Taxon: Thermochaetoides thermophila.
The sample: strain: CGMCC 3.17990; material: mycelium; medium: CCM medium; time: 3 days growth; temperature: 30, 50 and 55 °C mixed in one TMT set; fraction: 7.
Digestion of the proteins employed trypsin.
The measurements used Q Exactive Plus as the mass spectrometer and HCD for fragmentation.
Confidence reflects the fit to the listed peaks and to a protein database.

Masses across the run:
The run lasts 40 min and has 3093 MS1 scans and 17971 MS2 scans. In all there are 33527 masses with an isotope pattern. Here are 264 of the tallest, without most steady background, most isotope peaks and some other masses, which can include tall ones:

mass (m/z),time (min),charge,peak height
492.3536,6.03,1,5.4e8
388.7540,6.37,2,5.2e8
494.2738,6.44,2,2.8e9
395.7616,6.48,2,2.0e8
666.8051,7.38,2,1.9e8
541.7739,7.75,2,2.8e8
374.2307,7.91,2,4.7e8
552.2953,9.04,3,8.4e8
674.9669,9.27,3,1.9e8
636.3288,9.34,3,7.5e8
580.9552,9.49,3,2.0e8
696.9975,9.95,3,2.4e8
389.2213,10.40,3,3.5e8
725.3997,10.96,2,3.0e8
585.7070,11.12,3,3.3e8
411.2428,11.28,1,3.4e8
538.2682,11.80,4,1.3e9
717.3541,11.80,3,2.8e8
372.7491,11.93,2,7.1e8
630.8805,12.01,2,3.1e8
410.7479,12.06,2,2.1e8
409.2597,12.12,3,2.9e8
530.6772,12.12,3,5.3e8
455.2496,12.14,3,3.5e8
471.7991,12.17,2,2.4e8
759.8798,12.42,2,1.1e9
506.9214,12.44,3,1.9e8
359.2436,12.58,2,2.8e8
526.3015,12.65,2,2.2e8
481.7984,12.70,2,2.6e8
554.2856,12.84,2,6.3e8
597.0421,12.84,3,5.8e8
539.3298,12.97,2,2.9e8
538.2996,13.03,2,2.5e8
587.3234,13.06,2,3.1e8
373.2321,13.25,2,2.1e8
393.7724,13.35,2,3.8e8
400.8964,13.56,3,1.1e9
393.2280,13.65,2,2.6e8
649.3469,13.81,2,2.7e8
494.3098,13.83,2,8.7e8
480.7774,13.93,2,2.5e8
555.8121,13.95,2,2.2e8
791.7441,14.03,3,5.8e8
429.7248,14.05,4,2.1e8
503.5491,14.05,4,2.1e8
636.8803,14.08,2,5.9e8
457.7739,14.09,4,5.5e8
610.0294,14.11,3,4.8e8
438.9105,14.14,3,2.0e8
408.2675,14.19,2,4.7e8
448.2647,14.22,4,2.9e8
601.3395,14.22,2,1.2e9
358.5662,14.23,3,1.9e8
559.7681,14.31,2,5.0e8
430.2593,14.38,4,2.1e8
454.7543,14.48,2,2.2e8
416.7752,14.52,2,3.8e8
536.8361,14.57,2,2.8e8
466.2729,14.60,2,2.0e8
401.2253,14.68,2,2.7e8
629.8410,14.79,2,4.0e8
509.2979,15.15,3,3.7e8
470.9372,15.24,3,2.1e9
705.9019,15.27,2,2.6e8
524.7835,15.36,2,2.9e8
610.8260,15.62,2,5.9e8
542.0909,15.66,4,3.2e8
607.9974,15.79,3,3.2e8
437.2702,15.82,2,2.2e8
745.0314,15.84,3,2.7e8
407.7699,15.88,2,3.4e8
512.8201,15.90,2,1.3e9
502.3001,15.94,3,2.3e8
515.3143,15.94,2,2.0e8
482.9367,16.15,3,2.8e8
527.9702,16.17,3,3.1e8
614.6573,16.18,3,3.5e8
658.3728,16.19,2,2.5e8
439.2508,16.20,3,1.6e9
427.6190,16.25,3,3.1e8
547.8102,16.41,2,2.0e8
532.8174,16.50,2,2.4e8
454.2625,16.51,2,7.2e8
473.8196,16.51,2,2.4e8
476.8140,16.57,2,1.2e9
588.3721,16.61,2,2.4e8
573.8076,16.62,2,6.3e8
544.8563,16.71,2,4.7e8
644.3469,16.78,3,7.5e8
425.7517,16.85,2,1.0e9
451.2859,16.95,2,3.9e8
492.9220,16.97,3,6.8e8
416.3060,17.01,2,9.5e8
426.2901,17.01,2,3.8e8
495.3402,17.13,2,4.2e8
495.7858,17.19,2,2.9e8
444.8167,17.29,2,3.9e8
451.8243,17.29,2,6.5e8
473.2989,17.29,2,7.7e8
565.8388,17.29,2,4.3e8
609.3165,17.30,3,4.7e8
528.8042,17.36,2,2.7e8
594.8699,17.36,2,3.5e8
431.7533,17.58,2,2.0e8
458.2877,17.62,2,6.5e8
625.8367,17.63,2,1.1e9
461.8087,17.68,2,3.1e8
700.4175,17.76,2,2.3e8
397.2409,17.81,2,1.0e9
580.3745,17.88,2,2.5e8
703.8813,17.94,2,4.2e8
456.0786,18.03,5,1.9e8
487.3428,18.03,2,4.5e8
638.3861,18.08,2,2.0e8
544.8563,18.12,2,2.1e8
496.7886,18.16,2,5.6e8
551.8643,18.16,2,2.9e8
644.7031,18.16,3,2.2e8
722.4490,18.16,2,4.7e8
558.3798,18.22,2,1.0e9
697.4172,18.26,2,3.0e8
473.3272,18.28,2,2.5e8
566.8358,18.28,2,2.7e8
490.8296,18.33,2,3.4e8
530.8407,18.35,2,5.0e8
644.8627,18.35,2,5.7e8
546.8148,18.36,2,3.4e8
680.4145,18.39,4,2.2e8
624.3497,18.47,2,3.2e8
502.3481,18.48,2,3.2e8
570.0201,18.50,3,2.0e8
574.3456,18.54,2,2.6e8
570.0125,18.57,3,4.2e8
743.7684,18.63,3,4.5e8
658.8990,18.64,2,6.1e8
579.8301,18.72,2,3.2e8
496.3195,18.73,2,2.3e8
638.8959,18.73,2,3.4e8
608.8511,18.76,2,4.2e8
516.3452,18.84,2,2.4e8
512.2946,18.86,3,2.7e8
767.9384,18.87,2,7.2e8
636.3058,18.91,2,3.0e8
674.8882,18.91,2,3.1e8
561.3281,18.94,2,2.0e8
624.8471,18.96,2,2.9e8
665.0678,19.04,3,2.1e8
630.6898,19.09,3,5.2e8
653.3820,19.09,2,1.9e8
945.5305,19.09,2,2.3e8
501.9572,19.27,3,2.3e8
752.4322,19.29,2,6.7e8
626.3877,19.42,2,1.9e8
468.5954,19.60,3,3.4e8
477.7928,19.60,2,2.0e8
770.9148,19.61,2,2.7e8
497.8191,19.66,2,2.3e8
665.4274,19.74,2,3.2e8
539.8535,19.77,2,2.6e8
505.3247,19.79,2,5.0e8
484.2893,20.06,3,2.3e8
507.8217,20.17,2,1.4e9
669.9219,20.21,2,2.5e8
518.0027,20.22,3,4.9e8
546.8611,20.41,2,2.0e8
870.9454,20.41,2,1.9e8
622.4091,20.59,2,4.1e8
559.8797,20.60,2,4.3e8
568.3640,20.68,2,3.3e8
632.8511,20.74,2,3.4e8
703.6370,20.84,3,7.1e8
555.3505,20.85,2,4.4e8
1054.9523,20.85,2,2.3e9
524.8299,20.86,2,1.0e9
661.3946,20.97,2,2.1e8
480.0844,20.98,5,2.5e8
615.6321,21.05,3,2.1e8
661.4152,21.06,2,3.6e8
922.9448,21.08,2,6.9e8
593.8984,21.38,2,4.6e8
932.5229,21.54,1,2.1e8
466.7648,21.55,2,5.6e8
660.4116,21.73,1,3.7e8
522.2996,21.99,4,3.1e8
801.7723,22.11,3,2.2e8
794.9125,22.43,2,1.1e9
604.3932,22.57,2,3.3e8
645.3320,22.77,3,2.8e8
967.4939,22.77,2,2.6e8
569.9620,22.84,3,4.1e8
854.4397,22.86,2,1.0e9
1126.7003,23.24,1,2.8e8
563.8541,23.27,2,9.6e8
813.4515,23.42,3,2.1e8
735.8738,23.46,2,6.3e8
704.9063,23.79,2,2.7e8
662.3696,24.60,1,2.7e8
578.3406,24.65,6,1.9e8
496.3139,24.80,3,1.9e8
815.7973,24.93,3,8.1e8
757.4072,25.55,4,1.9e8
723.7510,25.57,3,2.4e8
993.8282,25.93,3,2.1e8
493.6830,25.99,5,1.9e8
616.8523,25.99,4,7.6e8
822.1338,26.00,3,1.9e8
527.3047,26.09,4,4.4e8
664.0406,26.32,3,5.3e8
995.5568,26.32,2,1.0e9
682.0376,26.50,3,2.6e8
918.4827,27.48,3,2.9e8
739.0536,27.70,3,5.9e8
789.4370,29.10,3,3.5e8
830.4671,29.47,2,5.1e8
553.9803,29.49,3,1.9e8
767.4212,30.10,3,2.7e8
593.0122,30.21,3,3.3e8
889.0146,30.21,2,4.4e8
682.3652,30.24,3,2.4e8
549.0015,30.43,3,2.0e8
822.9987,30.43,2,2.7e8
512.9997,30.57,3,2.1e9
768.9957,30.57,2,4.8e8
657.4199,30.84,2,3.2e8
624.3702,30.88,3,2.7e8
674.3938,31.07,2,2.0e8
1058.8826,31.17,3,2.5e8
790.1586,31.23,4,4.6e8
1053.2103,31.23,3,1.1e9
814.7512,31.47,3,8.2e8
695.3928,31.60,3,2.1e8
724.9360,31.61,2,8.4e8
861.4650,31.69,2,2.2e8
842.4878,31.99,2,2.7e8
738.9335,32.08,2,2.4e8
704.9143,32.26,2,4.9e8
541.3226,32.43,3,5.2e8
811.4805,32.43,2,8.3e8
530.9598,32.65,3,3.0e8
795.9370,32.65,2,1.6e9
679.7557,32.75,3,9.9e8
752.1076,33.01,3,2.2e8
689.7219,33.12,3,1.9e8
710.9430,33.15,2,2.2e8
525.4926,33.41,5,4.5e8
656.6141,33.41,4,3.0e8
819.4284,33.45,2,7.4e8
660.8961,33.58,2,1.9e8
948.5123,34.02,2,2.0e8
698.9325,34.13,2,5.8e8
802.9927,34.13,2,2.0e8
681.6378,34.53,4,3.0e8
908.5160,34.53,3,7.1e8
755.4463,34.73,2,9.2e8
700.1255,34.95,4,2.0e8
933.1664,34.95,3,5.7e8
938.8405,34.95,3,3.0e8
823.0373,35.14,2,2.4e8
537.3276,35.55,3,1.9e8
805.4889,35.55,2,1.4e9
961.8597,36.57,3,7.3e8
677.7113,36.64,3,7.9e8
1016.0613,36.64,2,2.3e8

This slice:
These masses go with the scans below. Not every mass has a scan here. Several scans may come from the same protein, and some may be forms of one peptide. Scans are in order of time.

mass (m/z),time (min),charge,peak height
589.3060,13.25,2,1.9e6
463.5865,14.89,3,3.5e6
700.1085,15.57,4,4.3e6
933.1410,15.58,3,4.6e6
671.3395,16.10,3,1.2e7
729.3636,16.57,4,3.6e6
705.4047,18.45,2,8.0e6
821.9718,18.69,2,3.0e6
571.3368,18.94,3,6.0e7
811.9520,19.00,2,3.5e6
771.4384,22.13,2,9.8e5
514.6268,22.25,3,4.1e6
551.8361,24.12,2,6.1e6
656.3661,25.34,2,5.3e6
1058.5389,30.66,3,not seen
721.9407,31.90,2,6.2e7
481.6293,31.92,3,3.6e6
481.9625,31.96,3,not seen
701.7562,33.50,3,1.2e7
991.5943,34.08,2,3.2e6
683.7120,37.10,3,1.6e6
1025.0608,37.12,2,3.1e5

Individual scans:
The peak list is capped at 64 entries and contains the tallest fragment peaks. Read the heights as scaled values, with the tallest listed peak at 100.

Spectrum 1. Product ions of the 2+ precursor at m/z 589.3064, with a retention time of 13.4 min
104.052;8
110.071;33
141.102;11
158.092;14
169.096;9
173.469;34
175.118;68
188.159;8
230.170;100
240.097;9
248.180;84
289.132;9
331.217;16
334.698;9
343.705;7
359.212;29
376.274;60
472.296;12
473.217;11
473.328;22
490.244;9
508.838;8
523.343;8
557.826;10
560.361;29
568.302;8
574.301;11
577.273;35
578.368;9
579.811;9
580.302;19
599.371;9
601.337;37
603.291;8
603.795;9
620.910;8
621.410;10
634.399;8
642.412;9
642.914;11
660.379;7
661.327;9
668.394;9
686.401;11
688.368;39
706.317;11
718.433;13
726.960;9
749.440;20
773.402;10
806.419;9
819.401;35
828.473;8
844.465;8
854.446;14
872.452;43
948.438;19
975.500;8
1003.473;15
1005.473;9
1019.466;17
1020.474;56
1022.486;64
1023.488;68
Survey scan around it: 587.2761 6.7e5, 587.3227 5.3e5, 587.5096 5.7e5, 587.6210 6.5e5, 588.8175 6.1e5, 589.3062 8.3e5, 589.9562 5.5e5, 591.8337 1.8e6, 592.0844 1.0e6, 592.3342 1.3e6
Call: [TMT6plex]-EIESPSMR (confident)
Interpreted peaks: 104.05 immonium M; 158.09 y1-NH3; 175.12 y1; 230.17 tag ion; 289.13 y2-NH3; 331.22 a1; 359.21 b1; 472.30 b2; 473.22 y4-NH3; 490.24 y4; 577.27 y5; 580.30 precursor-H2O++; 601.34 b3; 660.38 a4; 688.37 b4; 706.32 y6; 819.40 y7; 844.47 a6; 854.45 b6-H2O; 872.45 b6

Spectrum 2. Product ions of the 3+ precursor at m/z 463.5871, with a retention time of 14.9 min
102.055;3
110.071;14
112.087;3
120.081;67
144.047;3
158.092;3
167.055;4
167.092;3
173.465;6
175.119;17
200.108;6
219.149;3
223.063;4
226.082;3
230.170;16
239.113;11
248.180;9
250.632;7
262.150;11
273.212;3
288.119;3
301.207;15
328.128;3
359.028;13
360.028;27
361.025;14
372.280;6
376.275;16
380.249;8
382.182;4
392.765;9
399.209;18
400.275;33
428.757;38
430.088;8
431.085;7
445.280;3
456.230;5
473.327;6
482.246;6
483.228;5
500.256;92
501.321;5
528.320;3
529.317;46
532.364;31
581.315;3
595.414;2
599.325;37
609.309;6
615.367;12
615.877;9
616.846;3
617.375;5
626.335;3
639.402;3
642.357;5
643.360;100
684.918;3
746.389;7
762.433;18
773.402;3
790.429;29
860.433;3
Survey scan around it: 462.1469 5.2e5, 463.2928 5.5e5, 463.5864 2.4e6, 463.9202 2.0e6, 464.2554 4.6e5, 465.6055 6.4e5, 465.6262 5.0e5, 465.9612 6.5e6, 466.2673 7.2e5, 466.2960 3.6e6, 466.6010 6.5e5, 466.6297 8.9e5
Call: [TMT6plex]-AVENFVTHSR (confident)
Interpreted peaks: 102.06 immonium E; 110.07 immonium H; 112.09 immonium R-NH3; 120.08 immonium F; 158.09 y1-NH3; 175.12 y1; 200.11 y3++; 230.17 tag ion; 239.11 internal TH; 250.63 y4++; 262.15 y2; 273.21 a1; 301.21 b1; 372.28 a2; 382.18 y3-NH3; 399.21 y3; 400.28 b2; 482.25 y4-H2O; 483.23 y4-NH3; 500.26 y4; 501.32 a3; 529.32 b3; 581.32 y5-H2O; 599.33 y5; 615.37 a4; 626.34 b4-NH3; 643.36 b4; 746.39 y6; 762.43 a5; 773.40 b5-NH3; 790.43 b5; 860.43 y7

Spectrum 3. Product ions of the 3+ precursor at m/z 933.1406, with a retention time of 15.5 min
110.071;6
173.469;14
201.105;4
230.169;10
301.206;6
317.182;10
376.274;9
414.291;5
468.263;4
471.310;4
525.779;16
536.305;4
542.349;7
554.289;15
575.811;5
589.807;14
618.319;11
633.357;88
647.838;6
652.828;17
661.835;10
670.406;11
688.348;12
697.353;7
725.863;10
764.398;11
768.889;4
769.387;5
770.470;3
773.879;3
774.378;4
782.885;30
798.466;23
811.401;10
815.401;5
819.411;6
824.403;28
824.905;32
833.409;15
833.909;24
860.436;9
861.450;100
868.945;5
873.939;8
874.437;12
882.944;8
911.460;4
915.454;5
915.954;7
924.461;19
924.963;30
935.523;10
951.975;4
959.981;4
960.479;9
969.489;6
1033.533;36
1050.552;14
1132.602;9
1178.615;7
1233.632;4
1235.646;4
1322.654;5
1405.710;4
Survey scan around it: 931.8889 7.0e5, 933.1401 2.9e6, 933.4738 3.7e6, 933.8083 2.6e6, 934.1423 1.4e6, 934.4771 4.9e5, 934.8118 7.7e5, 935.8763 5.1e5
Call: [TMT6plex]-ALGAQQHDGAGSAGNTVTAPMPC[Carbamidomethyl]K[TMT6plex] (confident)
Interpreted peaks: 110.07 immonium H; 230.17 tag ion; 301.21 b1; 317.18 y3++; 376.27 y1; 414.29 b2; 468.26 b7++; 471.31 b3; 525.78 b8++; 536.31 y2; 542.35 b4; 554.29 b9++; 589.81 b10++; 618.32 b11++; 633.36 y3; 652.83 b12-H2O++; 661.84 b12++; 670.41 b5; 688.35 b13-H2O++; 697.35 b13++; 725.86 b14++; 764.40 y4; 770.47 a6; 773.88 b15-H2O++; 774.38 b15-NH3++; 782.89 b15++; 798.47 b6; 824.40 b16-H2O++; 824.91 b16-H2O++ M+1; 833.41 b16++; 833.91 b16++ M+1; 861.45 y5; 873.94 b17-H2O++; 874.44 y16++; 882.94 b17++; 915.45 y6-NH3; 924.46 b18-H2O++; 924.96 b18-H2O++ M+1; 935.52 b7; 959.98 b19-H2O++; 960.48 b19-NH3++; 1033.53 y7; 1050.55 b8; 1132.60 y8; 1178.62 b10; 1322.65 b12

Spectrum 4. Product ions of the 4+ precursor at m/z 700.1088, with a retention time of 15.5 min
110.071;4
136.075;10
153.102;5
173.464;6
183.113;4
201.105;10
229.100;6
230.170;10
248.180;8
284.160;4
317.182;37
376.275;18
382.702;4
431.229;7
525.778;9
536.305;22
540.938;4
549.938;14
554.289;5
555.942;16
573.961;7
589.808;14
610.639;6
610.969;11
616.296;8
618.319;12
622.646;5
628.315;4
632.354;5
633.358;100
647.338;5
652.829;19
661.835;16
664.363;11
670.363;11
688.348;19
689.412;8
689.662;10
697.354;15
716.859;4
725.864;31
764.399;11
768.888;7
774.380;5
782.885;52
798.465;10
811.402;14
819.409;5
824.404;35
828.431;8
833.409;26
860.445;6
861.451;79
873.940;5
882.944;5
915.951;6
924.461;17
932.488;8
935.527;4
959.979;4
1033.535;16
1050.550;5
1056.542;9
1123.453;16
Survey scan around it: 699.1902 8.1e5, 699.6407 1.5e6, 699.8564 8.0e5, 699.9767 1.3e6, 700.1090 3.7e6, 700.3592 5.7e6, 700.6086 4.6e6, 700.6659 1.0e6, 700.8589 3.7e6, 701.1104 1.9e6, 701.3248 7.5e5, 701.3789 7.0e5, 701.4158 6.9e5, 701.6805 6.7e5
The same neutral mass as scan 3, in a different charge state and at about the same time. The peaks in common include scan 3's b17++, y1, y2, y3, y3++, y4, y5 and y7.
Call: [TMT6plex]-ALGAQQHDGAGSAGNTVTAPMPC[Carbamidomethyl]K[TMT6plex] (confident)
Interpreted peaks: 110.07 immonium H; 201.11 internal PM-CO; 229.10 internal PM; 230.17 tag ion; 317.18 y3++; 376.28 y1; 382.70 y4++; 431.23 y5++; 525.78 b8++; 536.31 y2; 554.29 b9++; 589.81 b10++; 618.32 b11++; 633.36 y3; 652.83 b12-H2O++; 661.84 b12++; 688.35 b13-H2O++; 697.35 b13++; 716.86 b14-H2O++; 725.86 b14++; 764.40 y4; 782.89 b15++; 798.47 b6; 824.40 b16-H2O++; 833.41 b16++; 861.45 y5; 873.94 b17-H2O++; 882.94 b17++; 924.46 b18-H2O++; 932.49 y6; 935.53 b7; 959.98 b19-H2O++; 1033.54 y7; 1050.55 b8

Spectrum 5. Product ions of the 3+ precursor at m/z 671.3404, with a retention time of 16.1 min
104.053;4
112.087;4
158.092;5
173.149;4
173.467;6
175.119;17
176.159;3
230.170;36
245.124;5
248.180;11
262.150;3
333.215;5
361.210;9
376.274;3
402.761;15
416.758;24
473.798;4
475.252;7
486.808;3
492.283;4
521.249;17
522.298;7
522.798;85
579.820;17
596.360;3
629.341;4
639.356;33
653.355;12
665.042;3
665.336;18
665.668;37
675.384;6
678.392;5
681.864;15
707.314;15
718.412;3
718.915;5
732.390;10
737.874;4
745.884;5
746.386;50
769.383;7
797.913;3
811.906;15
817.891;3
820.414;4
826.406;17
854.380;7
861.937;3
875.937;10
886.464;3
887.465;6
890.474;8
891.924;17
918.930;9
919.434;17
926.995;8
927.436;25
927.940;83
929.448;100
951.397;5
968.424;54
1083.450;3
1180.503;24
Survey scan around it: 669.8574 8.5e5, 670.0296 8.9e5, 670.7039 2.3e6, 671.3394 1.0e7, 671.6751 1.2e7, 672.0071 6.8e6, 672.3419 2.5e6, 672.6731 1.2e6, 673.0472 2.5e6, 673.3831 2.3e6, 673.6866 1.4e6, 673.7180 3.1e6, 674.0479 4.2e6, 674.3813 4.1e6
Call: [TMT6plex]-MNK[TMT6plex]PDNFGEMQSR (confident)
Interpreted peaks: 104.05 immonium M; 112.09 immonium R-NH3; 158.09 y1-NH3; 175.12 y1; 230.17 tag ion; 245.12 y2-NH3; 262.15 y2; 333.22 a1; 361.21 b1; 416.76 b3++; 475.25 b2; 521.25 y4; 522.80 b5++; 579.82 b6++; 653.36 b7++; 665.34 precursor-H2O+++; 665.67 precursor-NH3+++; 681.86 b8++; 707.31 y6; 737.87 b9-NH3++; 746.39 b9++; 769.38 y11++; 811.91 b10++; 817.89 y12-NH3++; 826.41 y12++; 854.38 y7; 875.94 b11++; 951.40 y8-NH3; 968.42 y8; 1083.45 y9; 1180.50 y10

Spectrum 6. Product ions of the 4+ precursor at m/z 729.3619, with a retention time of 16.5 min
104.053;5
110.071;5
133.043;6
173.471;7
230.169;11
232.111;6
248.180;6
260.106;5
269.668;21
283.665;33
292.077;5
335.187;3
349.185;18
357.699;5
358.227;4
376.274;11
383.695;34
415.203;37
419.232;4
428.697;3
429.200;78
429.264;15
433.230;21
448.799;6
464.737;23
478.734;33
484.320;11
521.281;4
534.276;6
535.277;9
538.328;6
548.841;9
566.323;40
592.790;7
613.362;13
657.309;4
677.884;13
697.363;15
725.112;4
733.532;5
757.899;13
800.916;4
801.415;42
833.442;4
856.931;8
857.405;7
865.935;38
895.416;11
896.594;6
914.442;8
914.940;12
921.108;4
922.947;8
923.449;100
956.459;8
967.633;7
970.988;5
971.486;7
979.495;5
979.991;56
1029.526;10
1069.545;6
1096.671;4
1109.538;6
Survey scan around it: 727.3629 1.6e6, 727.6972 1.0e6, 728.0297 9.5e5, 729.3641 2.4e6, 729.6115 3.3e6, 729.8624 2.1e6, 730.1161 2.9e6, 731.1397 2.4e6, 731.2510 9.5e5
Call: [TMT6plex]-QAHMC[Carbamidomethyl]VLN[Deamidated]ESC[Carbamidomethyl]EEEAYK[TMT6plex]K[TMT6plex] (confident)
Interpreted peaks: 104.05 immonium M; 110.07 immonium H; 133.04 immonium C(cam); 230.17 tag ion; 232.11 internal C[Carbamidomethyl]V-CO; 260.11 internal C[Carbamidomethyl]V; 283.67 b3++; 292.08 internal MC[Carbamidomethyl]; 349.19 b4++; 358.23 b1; 376.27 y1; 429.20 b5++; 429.26 b2; 448.80 y3++; 478.73 b6++; 484.32 y4++; 535.28 b7++; 538.33 a3; 548.84 y5++; 566.32 b3; 592.79 b8++; 613.36 y6++; 657.31 b9++; 677.88 y7++; 697.36 b4; 725.11 precursor-NH3++++; 733.53 y2; 757.90 y8++; 801.42 y9++; 856.93 y10-H2O++; 865.94 y10++; 896.59 y3; 914.44 y11-H2O++; 914.94 y11-NH3++; 923.45 y11++; 956.46 b6; 967.63 y4; 970.99 y12-H2O++; 971.49 y12-NH3++; 979.99 y12++; 1029.53 y13++; 1069.55 b7; 1096.67 y5; 1109.54 y14++

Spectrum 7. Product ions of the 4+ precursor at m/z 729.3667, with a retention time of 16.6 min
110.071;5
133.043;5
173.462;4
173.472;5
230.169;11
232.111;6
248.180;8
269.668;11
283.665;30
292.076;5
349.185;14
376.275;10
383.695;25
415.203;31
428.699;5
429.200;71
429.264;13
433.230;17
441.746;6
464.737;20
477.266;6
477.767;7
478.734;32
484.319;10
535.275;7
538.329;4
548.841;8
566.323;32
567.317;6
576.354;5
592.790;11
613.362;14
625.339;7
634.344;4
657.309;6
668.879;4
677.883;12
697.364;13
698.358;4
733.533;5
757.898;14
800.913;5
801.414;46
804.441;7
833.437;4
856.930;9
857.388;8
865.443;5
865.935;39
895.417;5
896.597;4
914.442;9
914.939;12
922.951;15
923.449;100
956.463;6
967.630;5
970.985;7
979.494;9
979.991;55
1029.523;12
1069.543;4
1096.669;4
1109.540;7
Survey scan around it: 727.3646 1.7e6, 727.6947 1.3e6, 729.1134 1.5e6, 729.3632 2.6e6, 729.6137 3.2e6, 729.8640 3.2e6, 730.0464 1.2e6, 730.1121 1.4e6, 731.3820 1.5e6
The same precursor as scan 6 and at about the same time. Shared peaks include that scan's y7++, y8++, y9++, y10++, y11++, y12++, y13++ and y14++.
Call: [TMT6plex]-QAHMC[Carbamidomethyl]VLN[Deamidated]ESC[Carbamidomethyl]EEEAYK[TMT6plex]K[TMT6plex] (likely); alternatively [TMT6plex]-QAHMC[Carbamidomethyl]VLNESC[Carbamidomethyl]EEEAYK[TMT6plex]K[TMT6plex] at M+1 (unlikely)
The 1 Da shift has two readings: isotope or deamidation.
Interpreted peaks, assuming the first: 110.07 immonium H; 133.04 immonium C(cam); 230.17 tag ion; 283.67 b3++; 292.08 internal MC[Carbamidomethyl]; 349.19 b4++; 376.28 y1; 429.20 b5++; 429.26 b2; 478.73 b6++; 484.32 y4++; 535.28 b7++; 538.33 a3; 548.84 y5++; 566.32 b3; 592.79 b8++; 613.36 y6++; 657.31 b9++; 668.88 y7-H2O++; 677.88 y7++; 697.36 b4; 733.53 y2; 757.90 y8++; 801.41 y9++; 856.93 y10-H2O++; 857.39 b5; 865.94 y10++; 896.60 y3; 914.44 y11-H2O++; 914.94 y11-NH3++; 923.45 y11++; 956.46 b6; 967.63 y4; 970.99 y12-H2O++; 979.99 y12++; 1029.52 y13++; 1069.54 b7; 1096.67 y5; 1109.54 y14++

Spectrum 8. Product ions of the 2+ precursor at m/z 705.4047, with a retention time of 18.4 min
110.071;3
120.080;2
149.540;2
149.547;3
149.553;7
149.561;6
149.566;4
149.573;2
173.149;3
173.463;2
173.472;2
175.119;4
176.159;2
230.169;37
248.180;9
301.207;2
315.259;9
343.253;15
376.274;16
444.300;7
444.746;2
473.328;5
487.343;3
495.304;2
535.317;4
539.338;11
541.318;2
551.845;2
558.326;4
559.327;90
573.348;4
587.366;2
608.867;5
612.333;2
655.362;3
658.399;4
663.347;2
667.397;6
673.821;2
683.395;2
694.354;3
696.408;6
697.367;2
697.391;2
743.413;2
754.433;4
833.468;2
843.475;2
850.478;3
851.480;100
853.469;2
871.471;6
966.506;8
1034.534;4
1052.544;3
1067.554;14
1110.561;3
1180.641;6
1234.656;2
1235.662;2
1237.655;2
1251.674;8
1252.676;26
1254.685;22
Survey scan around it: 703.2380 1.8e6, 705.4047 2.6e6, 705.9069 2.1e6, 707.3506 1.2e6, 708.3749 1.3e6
Call: [TMT6plex]-LTDPSQYK[TMT6plex] (confident)
Interpreted peaks: 230.17 tag ion; 315.26 a1; 343.25 b1; 376.27 y1; 444.30 b2; 539.34 y2; 541.32 b3-H2O; 559.33 b3; 667.40 y3; 743.41 b5; 754.43 y4; 833.47 y5-H2O; 843.48 a6; 851.48 y5; 871.47 b6; 966.51 y6; 1034.53 b7; 1067.55 y7

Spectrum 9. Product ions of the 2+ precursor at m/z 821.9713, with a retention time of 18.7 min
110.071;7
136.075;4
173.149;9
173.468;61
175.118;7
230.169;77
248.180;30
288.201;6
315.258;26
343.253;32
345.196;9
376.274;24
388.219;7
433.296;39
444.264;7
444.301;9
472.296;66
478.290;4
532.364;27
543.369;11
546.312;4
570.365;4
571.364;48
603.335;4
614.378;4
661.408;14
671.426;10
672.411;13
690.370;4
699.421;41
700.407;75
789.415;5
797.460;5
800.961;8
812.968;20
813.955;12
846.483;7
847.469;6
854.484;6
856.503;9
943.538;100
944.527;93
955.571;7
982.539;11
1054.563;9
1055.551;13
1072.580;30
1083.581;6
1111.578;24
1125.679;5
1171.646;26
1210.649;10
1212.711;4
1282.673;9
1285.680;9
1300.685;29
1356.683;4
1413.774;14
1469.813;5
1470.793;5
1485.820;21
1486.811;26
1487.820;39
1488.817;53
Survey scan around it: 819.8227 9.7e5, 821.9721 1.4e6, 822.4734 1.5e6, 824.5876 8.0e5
Call: [TMT6plex]-IEVQ[Deamidated]PGQEVGK[TMT6plex] (probable); alternatively [TMT6plex]-IEVQPGQ[Deamidated]EVGK[TMT6plex] (unlikely)
Localization is not certain.
Interpreted peaks, assuming the first: 230.17 tag ion; 315.26 a1; 343.25 b1; 376.27 y1; 433.30 y2; 444.30 a2; 472.30 b2; 532.36 y3; 543.37 a3; 571.36 b3; 661.41 y4; 672.41 a4; 700.41 b4; 797.46 b5; 812.97 precursor-H2O++; 846.48 y6; 854.48 b6; 943.54 y7; 982.54 b7; 1054.56 y8-H2O; 1055.55 y8-NH3; 1072.58 y8; 1083.58 a8; 1111.58 b8; 1171.65 y9; 1210.65 b9; 1282.67 y10-H2O; 1300.69 y10

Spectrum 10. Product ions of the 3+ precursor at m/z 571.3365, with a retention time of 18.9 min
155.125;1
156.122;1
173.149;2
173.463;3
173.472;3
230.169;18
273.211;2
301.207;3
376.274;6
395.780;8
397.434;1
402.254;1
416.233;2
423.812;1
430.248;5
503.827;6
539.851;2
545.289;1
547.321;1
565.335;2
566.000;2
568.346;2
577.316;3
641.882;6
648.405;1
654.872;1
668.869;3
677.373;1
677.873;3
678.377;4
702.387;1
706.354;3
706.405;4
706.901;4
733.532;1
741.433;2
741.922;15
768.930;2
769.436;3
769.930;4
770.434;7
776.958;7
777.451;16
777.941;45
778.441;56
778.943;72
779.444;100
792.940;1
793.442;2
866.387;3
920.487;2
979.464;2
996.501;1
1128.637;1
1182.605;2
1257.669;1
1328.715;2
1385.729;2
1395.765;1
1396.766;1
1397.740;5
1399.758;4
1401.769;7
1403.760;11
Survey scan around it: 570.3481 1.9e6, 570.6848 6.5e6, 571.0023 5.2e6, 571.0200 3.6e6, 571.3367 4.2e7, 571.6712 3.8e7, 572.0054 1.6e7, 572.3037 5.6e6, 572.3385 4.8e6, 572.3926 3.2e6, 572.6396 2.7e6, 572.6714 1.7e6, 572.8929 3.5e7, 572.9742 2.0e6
Call: [TMT6plex]-AEFEC[Carbamidomethyl]LK[TMT6plex]K[TMT6plex] (probable)
Interpreted peaks: 230.17 tag ion; 273.21 a1; 301.21 b1; 376.27 y1; 402.25 a2; 423.81 y3++; 430.25 b2; 503.83 y4++; 565.34 precursor-H2O+++; 568.35 y5++; 577.32 b3; 641.88 y6++; 668.87 b7++; 706.35 b4; 706.41 y7++; 706.90 y7++ M+1; 733.53 y2; 866.39 b5; 979.46 b6

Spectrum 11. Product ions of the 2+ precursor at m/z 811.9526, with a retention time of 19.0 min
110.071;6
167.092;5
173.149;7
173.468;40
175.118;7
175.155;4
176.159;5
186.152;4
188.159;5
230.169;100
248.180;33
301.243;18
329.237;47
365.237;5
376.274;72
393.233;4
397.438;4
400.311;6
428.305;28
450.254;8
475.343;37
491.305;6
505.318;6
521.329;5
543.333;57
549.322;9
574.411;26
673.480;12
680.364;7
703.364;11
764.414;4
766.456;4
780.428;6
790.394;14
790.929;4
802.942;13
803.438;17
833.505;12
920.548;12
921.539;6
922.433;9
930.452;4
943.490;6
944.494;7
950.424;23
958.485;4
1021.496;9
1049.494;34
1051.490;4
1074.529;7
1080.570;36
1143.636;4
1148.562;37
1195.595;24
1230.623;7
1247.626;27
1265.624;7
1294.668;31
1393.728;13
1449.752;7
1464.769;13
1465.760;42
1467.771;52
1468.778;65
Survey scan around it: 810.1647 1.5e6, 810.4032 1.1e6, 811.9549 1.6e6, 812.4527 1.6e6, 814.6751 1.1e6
Call: [TMT6plex]-VVN[Deamidated]C[Carbamidomethyl]SC[Carbamidomethyl]VVVK[TMT6plex] (confident)
Interpreted peaks: 230.17 tag ion; 301.24 a1; 329.24 b1; 376.27 y1; 400.31 a2; 428.31 b2; 475.34 y2; 543.33 b3; 574.41 y3; 673.48 y4; 703.36 b4; 790.39 b5; 802.94 precursor-H2O++; 803.44 precursor-NH3++; 833.51 y5; 920.55 y6; 922.43 a6; 950.42 b6; 1021.50 a7; 1049.49 b7; 1080.57 y7; 1148.56 b8; 1195.60 y8; 1247.63 b9; 1294.67 y9

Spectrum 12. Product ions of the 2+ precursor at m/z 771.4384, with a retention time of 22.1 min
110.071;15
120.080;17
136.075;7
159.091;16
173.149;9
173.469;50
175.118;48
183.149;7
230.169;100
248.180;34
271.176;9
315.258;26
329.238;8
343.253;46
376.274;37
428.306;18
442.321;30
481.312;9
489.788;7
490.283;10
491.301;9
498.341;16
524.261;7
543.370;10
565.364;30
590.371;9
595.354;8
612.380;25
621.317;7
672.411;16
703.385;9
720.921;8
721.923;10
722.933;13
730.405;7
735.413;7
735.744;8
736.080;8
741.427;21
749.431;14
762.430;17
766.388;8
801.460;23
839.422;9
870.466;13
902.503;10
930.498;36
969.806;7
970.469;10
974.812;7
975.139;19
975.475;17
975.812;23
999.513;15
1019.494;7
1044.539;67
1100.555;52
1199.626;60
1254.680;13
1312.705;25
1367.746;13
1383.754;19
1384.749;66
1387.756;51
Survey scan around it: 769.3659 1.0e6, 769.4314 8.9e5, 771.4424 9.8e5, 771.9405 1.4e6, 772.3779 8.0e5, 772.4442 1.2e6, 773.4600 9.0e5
Call: [TMT6plex]-LVTEEENPIIR (confident)
Interpreted peaks: 175.12 y1; 230.17 tag ion; 271.18 y2-NH3; 315.26 a1; 343.25 b1; 442.32 b2; 481.31 y4-NH3; 498.34 y4; 543.37 b3; 595.35 y5-NH3; 612.38 y5; 672.41 b4; 741.43 y6; 762.43 precursor-H2O++; 801.46 b5; 870.47 y7; 902.50 a6; 930.50 b6; 999.51 y8; 1044.54 b7; 1100.56 y9; 1199.63 y10; 1254.68 b9; 1367.75 b10

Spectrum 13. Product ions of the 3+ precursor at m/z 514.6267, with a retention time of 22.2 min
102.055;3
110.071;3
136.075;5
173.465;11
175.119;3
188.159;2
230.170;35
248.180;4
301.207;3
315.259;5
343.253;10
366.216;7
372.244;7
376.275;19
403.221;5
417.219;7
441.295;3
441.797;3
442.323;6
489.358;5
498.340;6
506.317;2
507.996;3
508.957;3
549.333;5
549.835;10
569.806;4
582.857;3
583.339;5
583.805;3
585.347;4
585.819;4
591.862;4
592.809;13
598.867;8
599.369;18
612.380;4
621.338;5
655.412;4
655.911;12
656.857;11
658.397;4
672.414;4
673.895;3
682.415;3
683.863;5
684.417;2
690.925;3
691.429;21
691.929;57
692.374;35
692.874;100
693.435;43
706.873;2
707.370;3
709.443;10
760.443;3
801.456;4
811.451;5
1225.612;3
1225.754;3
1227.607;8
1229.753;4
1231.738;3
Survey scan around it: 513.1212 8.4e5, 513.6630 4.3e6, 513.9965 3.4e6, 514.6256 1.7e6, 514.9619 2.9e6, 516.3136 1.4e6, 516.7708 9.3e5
The same neutral mass as scan 12, in a different charge state and at about the same time. Shared peaks include that scan's b1, b2, b4, b5, y1, y4 and y5.
Call: [TMT6plex]-LVTEEENPIIR (probable)
Interpreted peaks: 102.06 immonium E; 175.12 y1; 230.17 tag ion; 315.26 a1; 343.25 b1; 442.32 b2; 498.34 y4; 508.96 precursor-NH3+++; 612.38 y5; 672.41 b4; 801.46 b5

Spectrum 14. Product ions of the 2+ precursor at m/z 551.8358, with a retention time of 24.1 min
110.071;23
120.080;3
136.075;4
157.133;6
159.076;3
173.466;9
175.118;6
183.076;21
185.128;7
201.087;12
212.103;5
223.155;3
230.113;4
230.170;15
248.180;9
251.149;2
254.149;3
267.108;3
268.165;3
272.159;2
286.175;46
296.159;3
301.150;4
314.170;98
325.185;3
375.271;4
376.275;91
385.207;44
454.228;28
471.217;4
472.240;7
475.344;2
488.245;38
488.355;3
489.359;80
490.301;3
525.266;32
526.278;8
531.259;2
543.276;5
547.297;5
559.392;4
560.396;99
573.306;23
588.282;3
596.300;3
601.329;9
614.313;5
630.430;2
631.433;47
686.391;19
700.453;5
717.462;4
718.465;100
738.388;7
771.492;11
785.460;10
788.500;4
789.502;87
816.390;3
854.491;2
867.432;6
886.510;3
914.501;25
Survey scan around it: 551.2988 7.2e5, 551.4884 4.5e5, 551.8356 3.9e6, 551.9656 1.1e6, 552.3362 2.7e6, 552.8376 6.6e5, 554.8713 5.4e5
Call: [Acetyl]-SAIASAALK[TMT6plex] (confident)
Interpreted peaks: 157.13 internal AI-CO; 159.08 internal AS; 183.08 b2-H2O; 185.13 internal AI; 201.09 b2; 212.10 internal ASA-H2O; 230.11 internal ASA; 230.17 tag ion; 254.15 internal IAS-H2O; 272.16 internal IAS; 286.18 a3; 296.16 b3-H2O; 301.15 internal ASAA; 314.17 b3; 376.28 y1; 385.21 b4; 454.23 b5-H2O; 472.24 b5; 489.36 y2; 525.27 b6-H2O; 543.28 b6; 560.40 y3; 596.30 b7-H2O; 614.31 b7; 631.43 y4; 700.45 y5-H2O; 718.47 y5; 771.49 y6-H2O; 789.50 y6

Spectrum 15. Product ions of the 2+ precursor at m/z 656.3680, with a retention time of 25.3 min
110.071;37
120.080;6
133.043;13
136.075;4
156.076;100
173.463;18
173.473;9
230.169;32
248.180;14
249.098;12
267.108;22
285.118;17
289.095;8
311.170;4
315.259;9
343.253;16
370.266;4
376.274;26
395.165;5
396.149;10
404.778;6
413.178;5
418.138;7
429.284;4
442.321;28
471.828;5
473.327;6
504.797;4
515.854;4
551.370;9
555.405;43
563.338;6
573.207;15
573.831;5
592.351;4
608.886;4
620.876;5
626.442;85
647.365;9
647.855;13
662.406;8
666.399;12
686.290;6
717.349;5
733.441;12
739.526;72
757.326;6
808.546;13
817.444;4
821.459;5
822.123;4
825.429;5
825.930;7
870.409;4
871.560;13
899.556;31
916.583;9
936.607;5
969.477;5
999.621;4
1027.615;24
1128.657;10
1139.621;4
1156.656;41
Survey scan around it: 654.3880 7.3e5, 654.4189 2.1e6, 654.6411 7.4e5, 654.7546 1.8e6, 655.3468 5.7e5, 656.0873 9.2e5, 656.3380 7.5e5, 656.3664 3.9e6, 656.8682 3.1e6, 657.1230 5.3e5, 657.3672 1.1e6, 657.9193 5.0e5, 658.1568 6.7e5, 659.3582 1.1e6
Call: [TMT6plex]-LVIALC[Carbamidomethyl]QEH (confident)
Interpreted peaks: 110.07 immonium H; 133.04 immonium C(cam); 156.08 y1; 230.17 tag ion; 267.11 y2-H2O; 285.12 y2; 289.10 internal C[Carbamidomethyl]Q; 315.26 a1; 343.25 b1; 395.17 y3-H2O; 396.15 y3-NH3; 413.18 y3; 418.14 internal C[Carbamidomethyl]QE; 442.32 b2; 555.41 b3; 573.21 y4; 626.44 b4; 647.37 precursor-H2O++; 647.86 precursor-NH3++; 686.29 y5; 739.53 b5; 757.33 y6; 870.41 y7; 871.56 a6; 899.56 b6; 969.48 y8; 999.62 a7; 1027.62 b7; 1128.66 a8; 1139.62 b8-NH3; 1156.66 b8

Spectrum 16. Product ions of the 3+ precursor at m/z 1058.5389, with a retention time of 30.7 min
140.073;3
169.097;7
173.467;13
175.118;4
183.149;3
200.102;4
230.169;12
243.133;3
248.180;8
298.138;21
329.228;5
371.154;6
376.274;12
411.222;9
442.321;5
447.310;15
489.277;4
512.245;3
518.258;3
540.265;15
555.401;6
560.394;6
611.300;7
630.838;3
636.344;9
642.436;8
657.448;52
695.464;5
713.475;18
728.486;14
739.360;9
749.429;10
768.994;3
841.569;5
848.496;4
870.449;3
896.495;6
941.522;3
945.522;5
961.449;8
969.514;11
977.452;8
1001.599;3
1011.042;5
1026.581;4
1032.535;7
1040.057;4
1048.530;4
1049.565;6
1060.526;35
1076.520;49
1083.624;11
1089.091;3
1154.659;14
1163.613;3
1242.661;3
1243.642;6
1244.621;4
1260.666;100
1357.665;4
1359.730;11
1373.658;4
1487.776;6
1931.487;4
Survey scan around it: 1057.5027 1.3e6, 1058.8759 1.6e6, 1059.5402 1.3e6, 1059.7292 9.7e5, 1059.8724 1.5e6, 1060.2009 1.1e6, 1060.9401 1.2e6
Call: not identified

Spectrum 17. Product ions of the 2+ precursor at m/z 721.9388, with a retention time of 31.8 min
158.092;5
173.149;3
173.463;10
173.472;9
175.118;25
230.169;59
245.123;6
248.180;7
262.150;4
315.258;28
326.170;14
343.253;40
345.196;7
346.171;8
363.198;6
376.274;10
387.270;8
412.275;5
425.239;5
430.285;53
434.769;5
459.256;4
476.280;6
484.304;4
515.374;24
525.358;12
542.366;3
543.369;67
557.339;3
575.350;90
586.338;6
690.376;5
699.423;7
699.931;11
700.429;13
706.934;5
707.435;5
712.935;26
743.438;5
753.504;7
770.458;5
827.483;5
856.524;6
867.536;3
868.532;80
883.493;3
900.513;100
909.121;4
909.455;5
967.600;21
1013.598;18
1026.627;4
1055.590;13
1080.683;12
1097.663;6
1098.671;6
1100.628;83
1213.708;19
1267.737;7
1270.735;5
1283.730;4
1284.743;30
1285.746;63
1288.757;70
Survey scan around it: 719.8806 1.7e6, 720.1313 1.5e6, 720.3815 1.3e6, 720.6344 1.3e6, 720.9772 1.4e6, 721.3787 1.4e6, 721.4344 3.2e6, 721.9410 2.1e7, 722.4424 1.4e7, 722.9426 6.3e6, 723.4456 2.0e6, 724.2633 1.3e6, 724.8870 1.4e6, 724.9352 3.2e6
Call: [TMT6plex]-ISIPIDVLTSR (confident)
Interpreted peaks: 158.09 y1-NH3; 175.12 y1; 230.17 tag ion; 245.12 y2-NH3; 262.15 y2; 315.26 a1; 326.17 internal PID; 343.25 b1; 346.17 y3-NH3; 363.20 y3; 412.28 b2-H2O; 425.24 internal PIDV; 430.29 b2; 459.26 y4-NH3; 476.28 y4; 515.37 a3; 525.36 b3-H2O; 543.37 b3; 557.34 y5-H2O; 575.35 y5; 690.38 y6; 712.94 precursor-H2O++; 753.50 b5; 868.53 b6; 883.49 y8-NH3; 900.51 y8; 967.60 b7; 1013.60 y9; 1080.68 b8; 1100.63 y10

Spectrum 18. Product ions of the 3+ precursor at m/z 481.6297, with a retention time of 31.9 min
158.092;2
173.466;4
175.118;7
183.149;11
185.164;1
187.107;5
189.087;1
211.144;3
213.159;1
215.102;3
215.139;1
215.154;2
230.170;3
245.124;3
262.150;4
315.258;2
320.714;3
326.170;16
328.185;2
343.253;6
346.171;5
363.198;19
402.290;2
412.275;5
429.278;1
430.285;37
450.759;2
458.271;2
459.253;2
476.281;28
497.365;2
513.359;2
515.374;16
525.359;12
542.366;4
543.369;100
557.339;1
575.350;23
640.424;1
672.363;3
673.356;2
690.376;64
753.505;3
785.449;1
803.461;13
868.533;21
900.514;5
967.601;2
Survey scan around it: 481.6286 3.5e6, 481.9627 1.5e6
Same neutral mass as scan 17, in a different charge state and at about the same time. The peaks in common include that scan's b7, y1, y2, y3, y4, y5, y6 and y8.
Call: [TMT6plex]-ISIPIDVLTSR (confident)
Interpreted peaks: 158.09 y1-NH3; 175.12 y1; 183.15 internal IP-CO; 185.16 internal VL-CO; 187.11 internal DV-CO; 189.09 internal TS; 211.14 internal IP; 213.16 internal VL; 215.10 internal DV; 215.14 internal LT; 230.17 tag ion; 245.12 y2-NH3; 262.15 y2; 315.26 a1; 326.17 internal PID; 328.19 internal IDV; 343.25 b1; 346.17 y3-NH3; 363.20 y3; 402.29 a2; 412.28 b2-H2O; 430.29 b2; 450.76 y8++; 458.27 y4-H2O; 459.25 y4-NH3; 476.28 y4; 515.37 a3; 525.36 b3-H2O; 543.37 b3; 557.34 y5-H2O; 575.35 y5; 640.42 b4; 672.36 y6-H2O; 673.36 y6-NH3; 690.38 y6; 753.51 b5; 785.45 y7-H2O; 803.46 y7; 868.53 b6; 900.51 y8; 967.60 b7

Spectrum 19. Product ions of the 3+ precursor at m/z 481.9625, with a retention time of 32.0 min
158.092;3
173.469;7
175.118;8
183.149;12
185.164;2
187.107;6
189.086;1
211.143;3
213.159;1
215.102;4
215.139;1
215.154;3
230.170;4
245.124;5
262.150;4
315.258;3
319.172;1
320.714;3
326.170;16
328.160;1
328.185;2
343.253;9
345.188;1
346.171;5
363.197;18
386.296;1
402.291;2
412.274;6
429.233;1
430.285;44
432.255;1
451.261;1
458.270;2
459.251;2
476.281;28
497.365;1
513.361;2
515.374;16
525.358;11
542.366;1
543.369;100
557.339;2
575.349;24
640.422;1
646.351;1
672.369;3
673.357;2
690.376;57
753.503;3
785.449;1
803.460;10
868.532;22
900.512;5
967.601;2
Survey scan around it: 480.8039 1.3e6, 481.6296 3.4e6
Call: [TMT6plex]-ISIPIDVLTSR at M+1 (confident)
Interpreted peaks: 158.09 y1-NH3; 175.12 y1; 183.15 internal IP-CO; 185.16 internal VL-CO; 187.11 internal DV-CO; 189.09 internal TS; 211.14 internal IP; 213.16 internal VL; 215.10 internal DV; 215.14 internal LT; 230.17 tag ion; 245.12 y2-NH3; 262.15 y2; 315.26 a1; 326.17 internal PID; 328.19 internal IDV; 343.25 b1; 345.19 y3-H2O; 346.17 y3-NH3; 363.20 y3; 402.29 a2; 412.27 b2-H2O; 429.23 internal DVLT; 430.29 b2; 458.27 y4-H2O; 459.25 y4-NH3; 476.28 y4; 515.37 a3; 525.36 b3-H2O; 543.37 b3; 557.34 y5-H2O; 575.35 y5; 640.42 b4; 672.37 y6-H2O; 690.38 y6; 753.50 b5; 785.45 y7-H2O; 803.46 y7; 868.53 b6; 900.51 y8; 967.60 b7

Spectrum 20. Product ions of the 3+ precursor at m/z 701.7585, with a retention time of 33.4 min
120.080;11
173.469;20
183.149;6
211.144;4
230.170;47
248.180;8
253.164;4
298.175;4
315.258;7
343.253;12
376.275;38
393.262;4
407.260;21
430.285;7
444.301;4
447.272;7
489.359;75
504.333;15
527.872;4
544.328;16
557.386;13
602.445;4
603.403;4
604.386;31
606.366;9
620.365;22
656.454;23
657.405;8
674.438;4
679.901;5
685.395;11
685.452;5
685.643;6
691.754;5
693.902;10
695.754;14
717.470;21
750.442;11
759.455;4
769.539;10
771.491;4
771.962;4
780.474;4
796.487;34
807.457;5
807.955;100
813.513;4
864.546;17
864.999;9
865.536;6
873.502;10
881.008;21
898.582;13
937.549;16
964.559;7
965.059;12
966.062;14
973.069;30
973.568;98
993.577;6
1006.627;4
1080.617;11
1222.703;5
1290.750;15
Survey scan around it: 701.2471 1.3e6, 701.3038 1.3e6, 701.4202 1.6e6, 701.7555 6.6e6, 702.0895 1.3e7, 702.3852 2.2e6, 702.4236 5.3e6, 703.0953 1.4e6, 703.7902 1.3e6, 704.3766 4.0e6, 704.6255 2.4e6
Call: [TMT6plex]-LSNLRPLSEFLDLK[TMT6plex] (confident)
Interpreted peaks: 120.08 immonium F; 183.15 internal PL-CO; 211.14 internal PL; 230.17 tag ion; 298.18 internal PLS; 315.26 a1; 343.25 b1; 376.28 y1; 407.26 b5++; 430.29 b2; 447.27 b6-NH3++; 489.36 y2; 544.33 b3; 604.39 y3; 620.37 b9++; 693.90 b10++; 695.75 precursor-H2O+++; 717.47 y4; 750.44 b11++; 771.96 y11-NH3++; 780.47 y11++; 796.49 b5-NH3; 807.96 b12++; 813.51 b5; 881.01 y13++; 993.58 y6; 1006.63 b7-NH3; 1080.62 y7; 1222.70 b9-NH3; 1290.75 y9

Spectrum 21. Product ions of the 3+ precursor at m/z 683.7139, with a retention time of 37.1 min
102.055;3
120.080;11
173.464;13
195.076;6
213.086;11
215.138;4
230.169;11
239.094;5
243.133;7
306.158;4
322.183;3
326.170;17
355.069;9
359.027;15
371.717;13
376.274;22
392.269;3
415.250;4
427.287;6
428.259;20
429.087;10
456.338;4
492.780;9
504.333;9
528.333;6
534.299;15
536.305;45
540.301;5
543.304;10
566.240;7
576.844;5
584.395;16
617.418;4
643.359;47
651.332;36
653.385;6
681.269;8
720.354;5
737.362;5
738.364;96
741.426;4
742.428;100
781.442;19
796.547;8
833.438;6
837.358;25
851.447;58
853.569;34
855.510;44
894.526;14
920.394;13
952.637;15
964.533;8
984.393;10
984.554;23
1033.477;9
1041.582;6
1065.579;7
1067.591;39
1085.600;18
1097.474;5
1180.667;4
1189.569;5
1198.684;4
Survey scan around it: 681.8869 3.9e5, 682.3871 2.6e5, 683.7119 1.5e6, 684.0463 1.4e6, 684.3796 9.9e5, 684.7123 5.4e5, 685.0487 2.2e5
Call: [TMT6plex]-NAIDVLETLLSDC[Carbamidomethyl]K[TMT6plex] (confident)
Interpreted peaks: 102.06 immonium E; 215.14 internal TL; 230.17 tag ion; 243.13 internal LE; 326.17 y3++; 376.27 y1; 415.25 b2; 528.33 b3; 536.31 y2; 643.36 b4; 651.33 y3; 720.35 y4-H2O; 738.36 y4; 742.43 b5; 833.44 y5-H2O; 851.45 y5; 855.51 b6; 964.53 y6; 984.55 b7; 1065.58 y7; 1067.59 b8-H2O; 1085.60 b8; 1180.67 b9-H2O; 1198.68 b9
Another precursor seems to contribute: [TMT6plex]-LIQVLGVLM[Oxidation]GVDMEMR (3+), giving 306.16 y2; 456.34 b2; 566.24 y4; 584.40 b3; 681.27 y5; 796.55 b5; 837.36 y7; 853.57 b6; 952.64 b7; 984.39 y8; 1097.47 y9

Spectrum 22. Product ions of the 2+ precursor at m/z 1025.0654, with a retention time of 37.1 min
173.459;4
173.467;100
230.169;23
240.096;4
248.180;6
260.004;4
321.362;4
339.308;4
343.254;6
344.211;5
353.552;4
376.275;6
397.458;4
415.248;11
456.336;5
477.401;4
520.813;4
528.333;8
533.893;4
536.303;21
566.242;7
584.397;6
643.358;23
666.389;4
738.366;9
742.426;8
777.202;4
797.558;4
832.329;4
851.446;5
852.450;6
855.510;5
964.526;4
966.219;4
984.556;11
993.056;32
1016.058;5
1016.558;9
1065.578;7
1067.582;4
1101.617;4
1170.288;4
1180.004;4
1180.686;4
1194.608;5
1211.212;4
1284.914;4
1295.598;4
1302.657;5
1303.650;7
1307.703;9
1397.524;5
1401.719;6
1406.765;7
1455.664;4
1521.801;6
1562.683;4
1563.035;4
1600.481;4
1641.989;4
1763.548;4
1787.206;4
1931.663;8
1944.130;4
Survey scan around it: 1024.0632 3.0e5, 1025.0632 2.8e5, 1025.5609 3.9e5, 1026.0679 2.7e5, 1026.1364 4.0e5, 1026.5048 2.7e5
The same neutral mass as scan 21, in a different charge state and at about the same time. Recurring here: scan 21's b6, b7, y1, y2, y4, y5, y6 and y7.
Call: [TMT6plex]-NAIDVLETLLSDC[Carbamidomethyl]K[TMT6plex] (confident)
Interpreted peaks: 230.17 tag ion; 344.21 b1; 376.28 y1; 415.25 b2; 528.33 b3; 536.30 y2; 643.36 b4; 738.37 y4; 742.43 b5; 851.45 y5; 855.51 b6; 964.53 y6; 984.56 b7; 1016.06 precursor-H2O++; 1016.56 precursor-NH3++; 1065.58 y7; 1067.58 b8-H2O; 1180.69 b9-H2O; 1194.61 y8; 1307.70 y9; 1406.77 y10; 1521.80 y11

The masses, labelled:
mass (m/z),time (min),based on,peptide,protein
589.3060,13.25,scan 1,[TMT6plex]-EIESPSMR,Peptidyl-prolyl cis-trans isomerase-like 1 (G0SES0)
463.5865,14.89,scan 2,[TMT6plex]-AVENFVTHSR,Peptidyl-prolyl cis-trans isomerase-like 1 (G0SES0)
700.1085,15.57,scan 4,[TMT6plex]-ALGAQQHDGAGSAGNTVTAPMPC[Carbamidomethyl]K[TMT6plex],Acetyl-CoA hydrolase (G0S1X1)
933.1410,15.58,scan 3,[TMT6plex]-ALGAQQHDGAGSAGNTVTAPMPC[Carbamidomethyl]K[TMT6plex],Acetyl-CoA hydrolase (G0S1X1)
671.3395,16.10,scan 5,[TMT6plex]-MNK[TMT6plex]PDNFGEMQSR,Putative ER to golgi transport protein (G0SHR0)
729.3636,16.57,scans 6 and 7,[TMT6plex]-QAHMC[Carbamidomethyl]VLN[Deamidated]ESC[Carbamidomethyl]EEEAYK[TMT6plex]K[TMT6plex],40S ribosomal protein S12 (G0SHH9)
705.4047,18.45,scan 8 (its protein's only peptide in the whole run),[TMT6plex]-LTDPSQYK[TMT6plex],Peroxin 22-like protein (G0RYM1) (rests on one peptide)
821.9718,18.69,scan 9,[TMT6plex]-IEVQ[Deamidated]PGQEVGK[TMT6plex] (site uncertain),Acetyl-CoA hydrolase (G0S1X1)
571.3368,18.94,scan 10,[TMT6plex]-AEFEC[Carbamidomethyl]LK[TMT6plex]K[TMT6plex],Acetyl-CoA hydrolase (G0S1X1)
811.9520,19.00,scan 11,[TMT6plex]-VVN[Deamidated]C[Carbamidomethyl]SC[Carbamidomethyl]VVVK[TMT6plex],40S ribosomal protein S12 (G0SHH9)
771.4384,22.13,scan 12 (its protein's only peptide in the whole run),[TMT6plex]-LVTEEENPIIR,Zn(2)-C6 fungal-type domain-containing protein (G0S5U6) (rests on one peptide)
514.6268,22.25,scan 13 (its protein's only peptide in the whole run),[TMT6plex]-LVTEEENPIIR,Zn(2)-C6 fungal-type domain-containing protein (G0S5U6) (rests on one peptide)
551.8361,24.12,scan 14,[Acetyl]-SAIASAALK[TMT6plex],Acetyl-CoA hydrolase (G0S1X1)
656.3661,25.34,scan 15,[TMT6plex]-LVIALC[Carbamidomethyl]QEH,40S ribosomal protein S12 (G0SHH9)
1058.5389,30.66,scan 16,no label,-
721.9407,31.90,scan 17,[TMT6plex]-ISIPIDVLTSR,Putative ER to golgi transport protein (G0SHR0)
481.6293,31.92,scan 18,[TMT6plex]-ISIPIDVLTSR,Putative ER to golgi transport protein (G0SHR0)
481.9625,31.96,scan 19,[TMT6plex]-ISIPIDVLTSR at M+1,Putative ER to golgi transport protein (G0SHR0)
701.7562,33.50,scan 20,[TMT6plex]-LSNLRPLSEFLDLK[TMT6plex],Putative ER to golgi transport protein (G0SHR0)
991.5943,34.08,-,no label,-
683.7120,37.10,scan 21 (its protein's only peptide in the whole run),[TMT6plex]-NAIDVLETLLSDC[Carbamidomethyl]K[TMT6plex],Uncharacterized protein (G0SDK2) (rests on one peptide)
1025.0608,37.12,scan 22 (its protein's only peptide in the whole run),[TMT6plex]-NAIDVLETLLSDC[Carbamidomethyl]K[TMT6plex],Uncharacterized protein (G0SDK2) (rests on one peptide)

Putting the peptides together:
- Scans 1 and 2: 2 peptides of Peptidyl-prolyl cis-trans isomerase-like 1 (CTHT_0059490, G0SES0, Chaetomium thermophilum). These scans cover residues 341-348 and 501-510 of its 630 residues.
- Scans 3, 4, 9, 10 and 14: 4 peptides of Acetyl-CoA hydrolase (CTHT_0015140, G0S1X1, Chaetomium thermophilum). These scans cover residues 2-10, 487-494, 1310-1333 and 1337-1347 of its 1587 residues.
- Scans 5, 17, 18, 19 and 20: 3 peptides of Putative ER to golgi transport protein (CTHT_0073050, G0SHR0, Chaetomium thermophilum). These scans cover residues 4-14, 33-46 and 48-60 of its 571 residues.
- Scans 6, 7, 11 and 15: 3 peptides of 40S ribosomal protein S12 (CTHT_0070080, G0SHH9, Chaetomium thermophilum). These scans cover residues 58-84 and 115-124 of its 144 residues.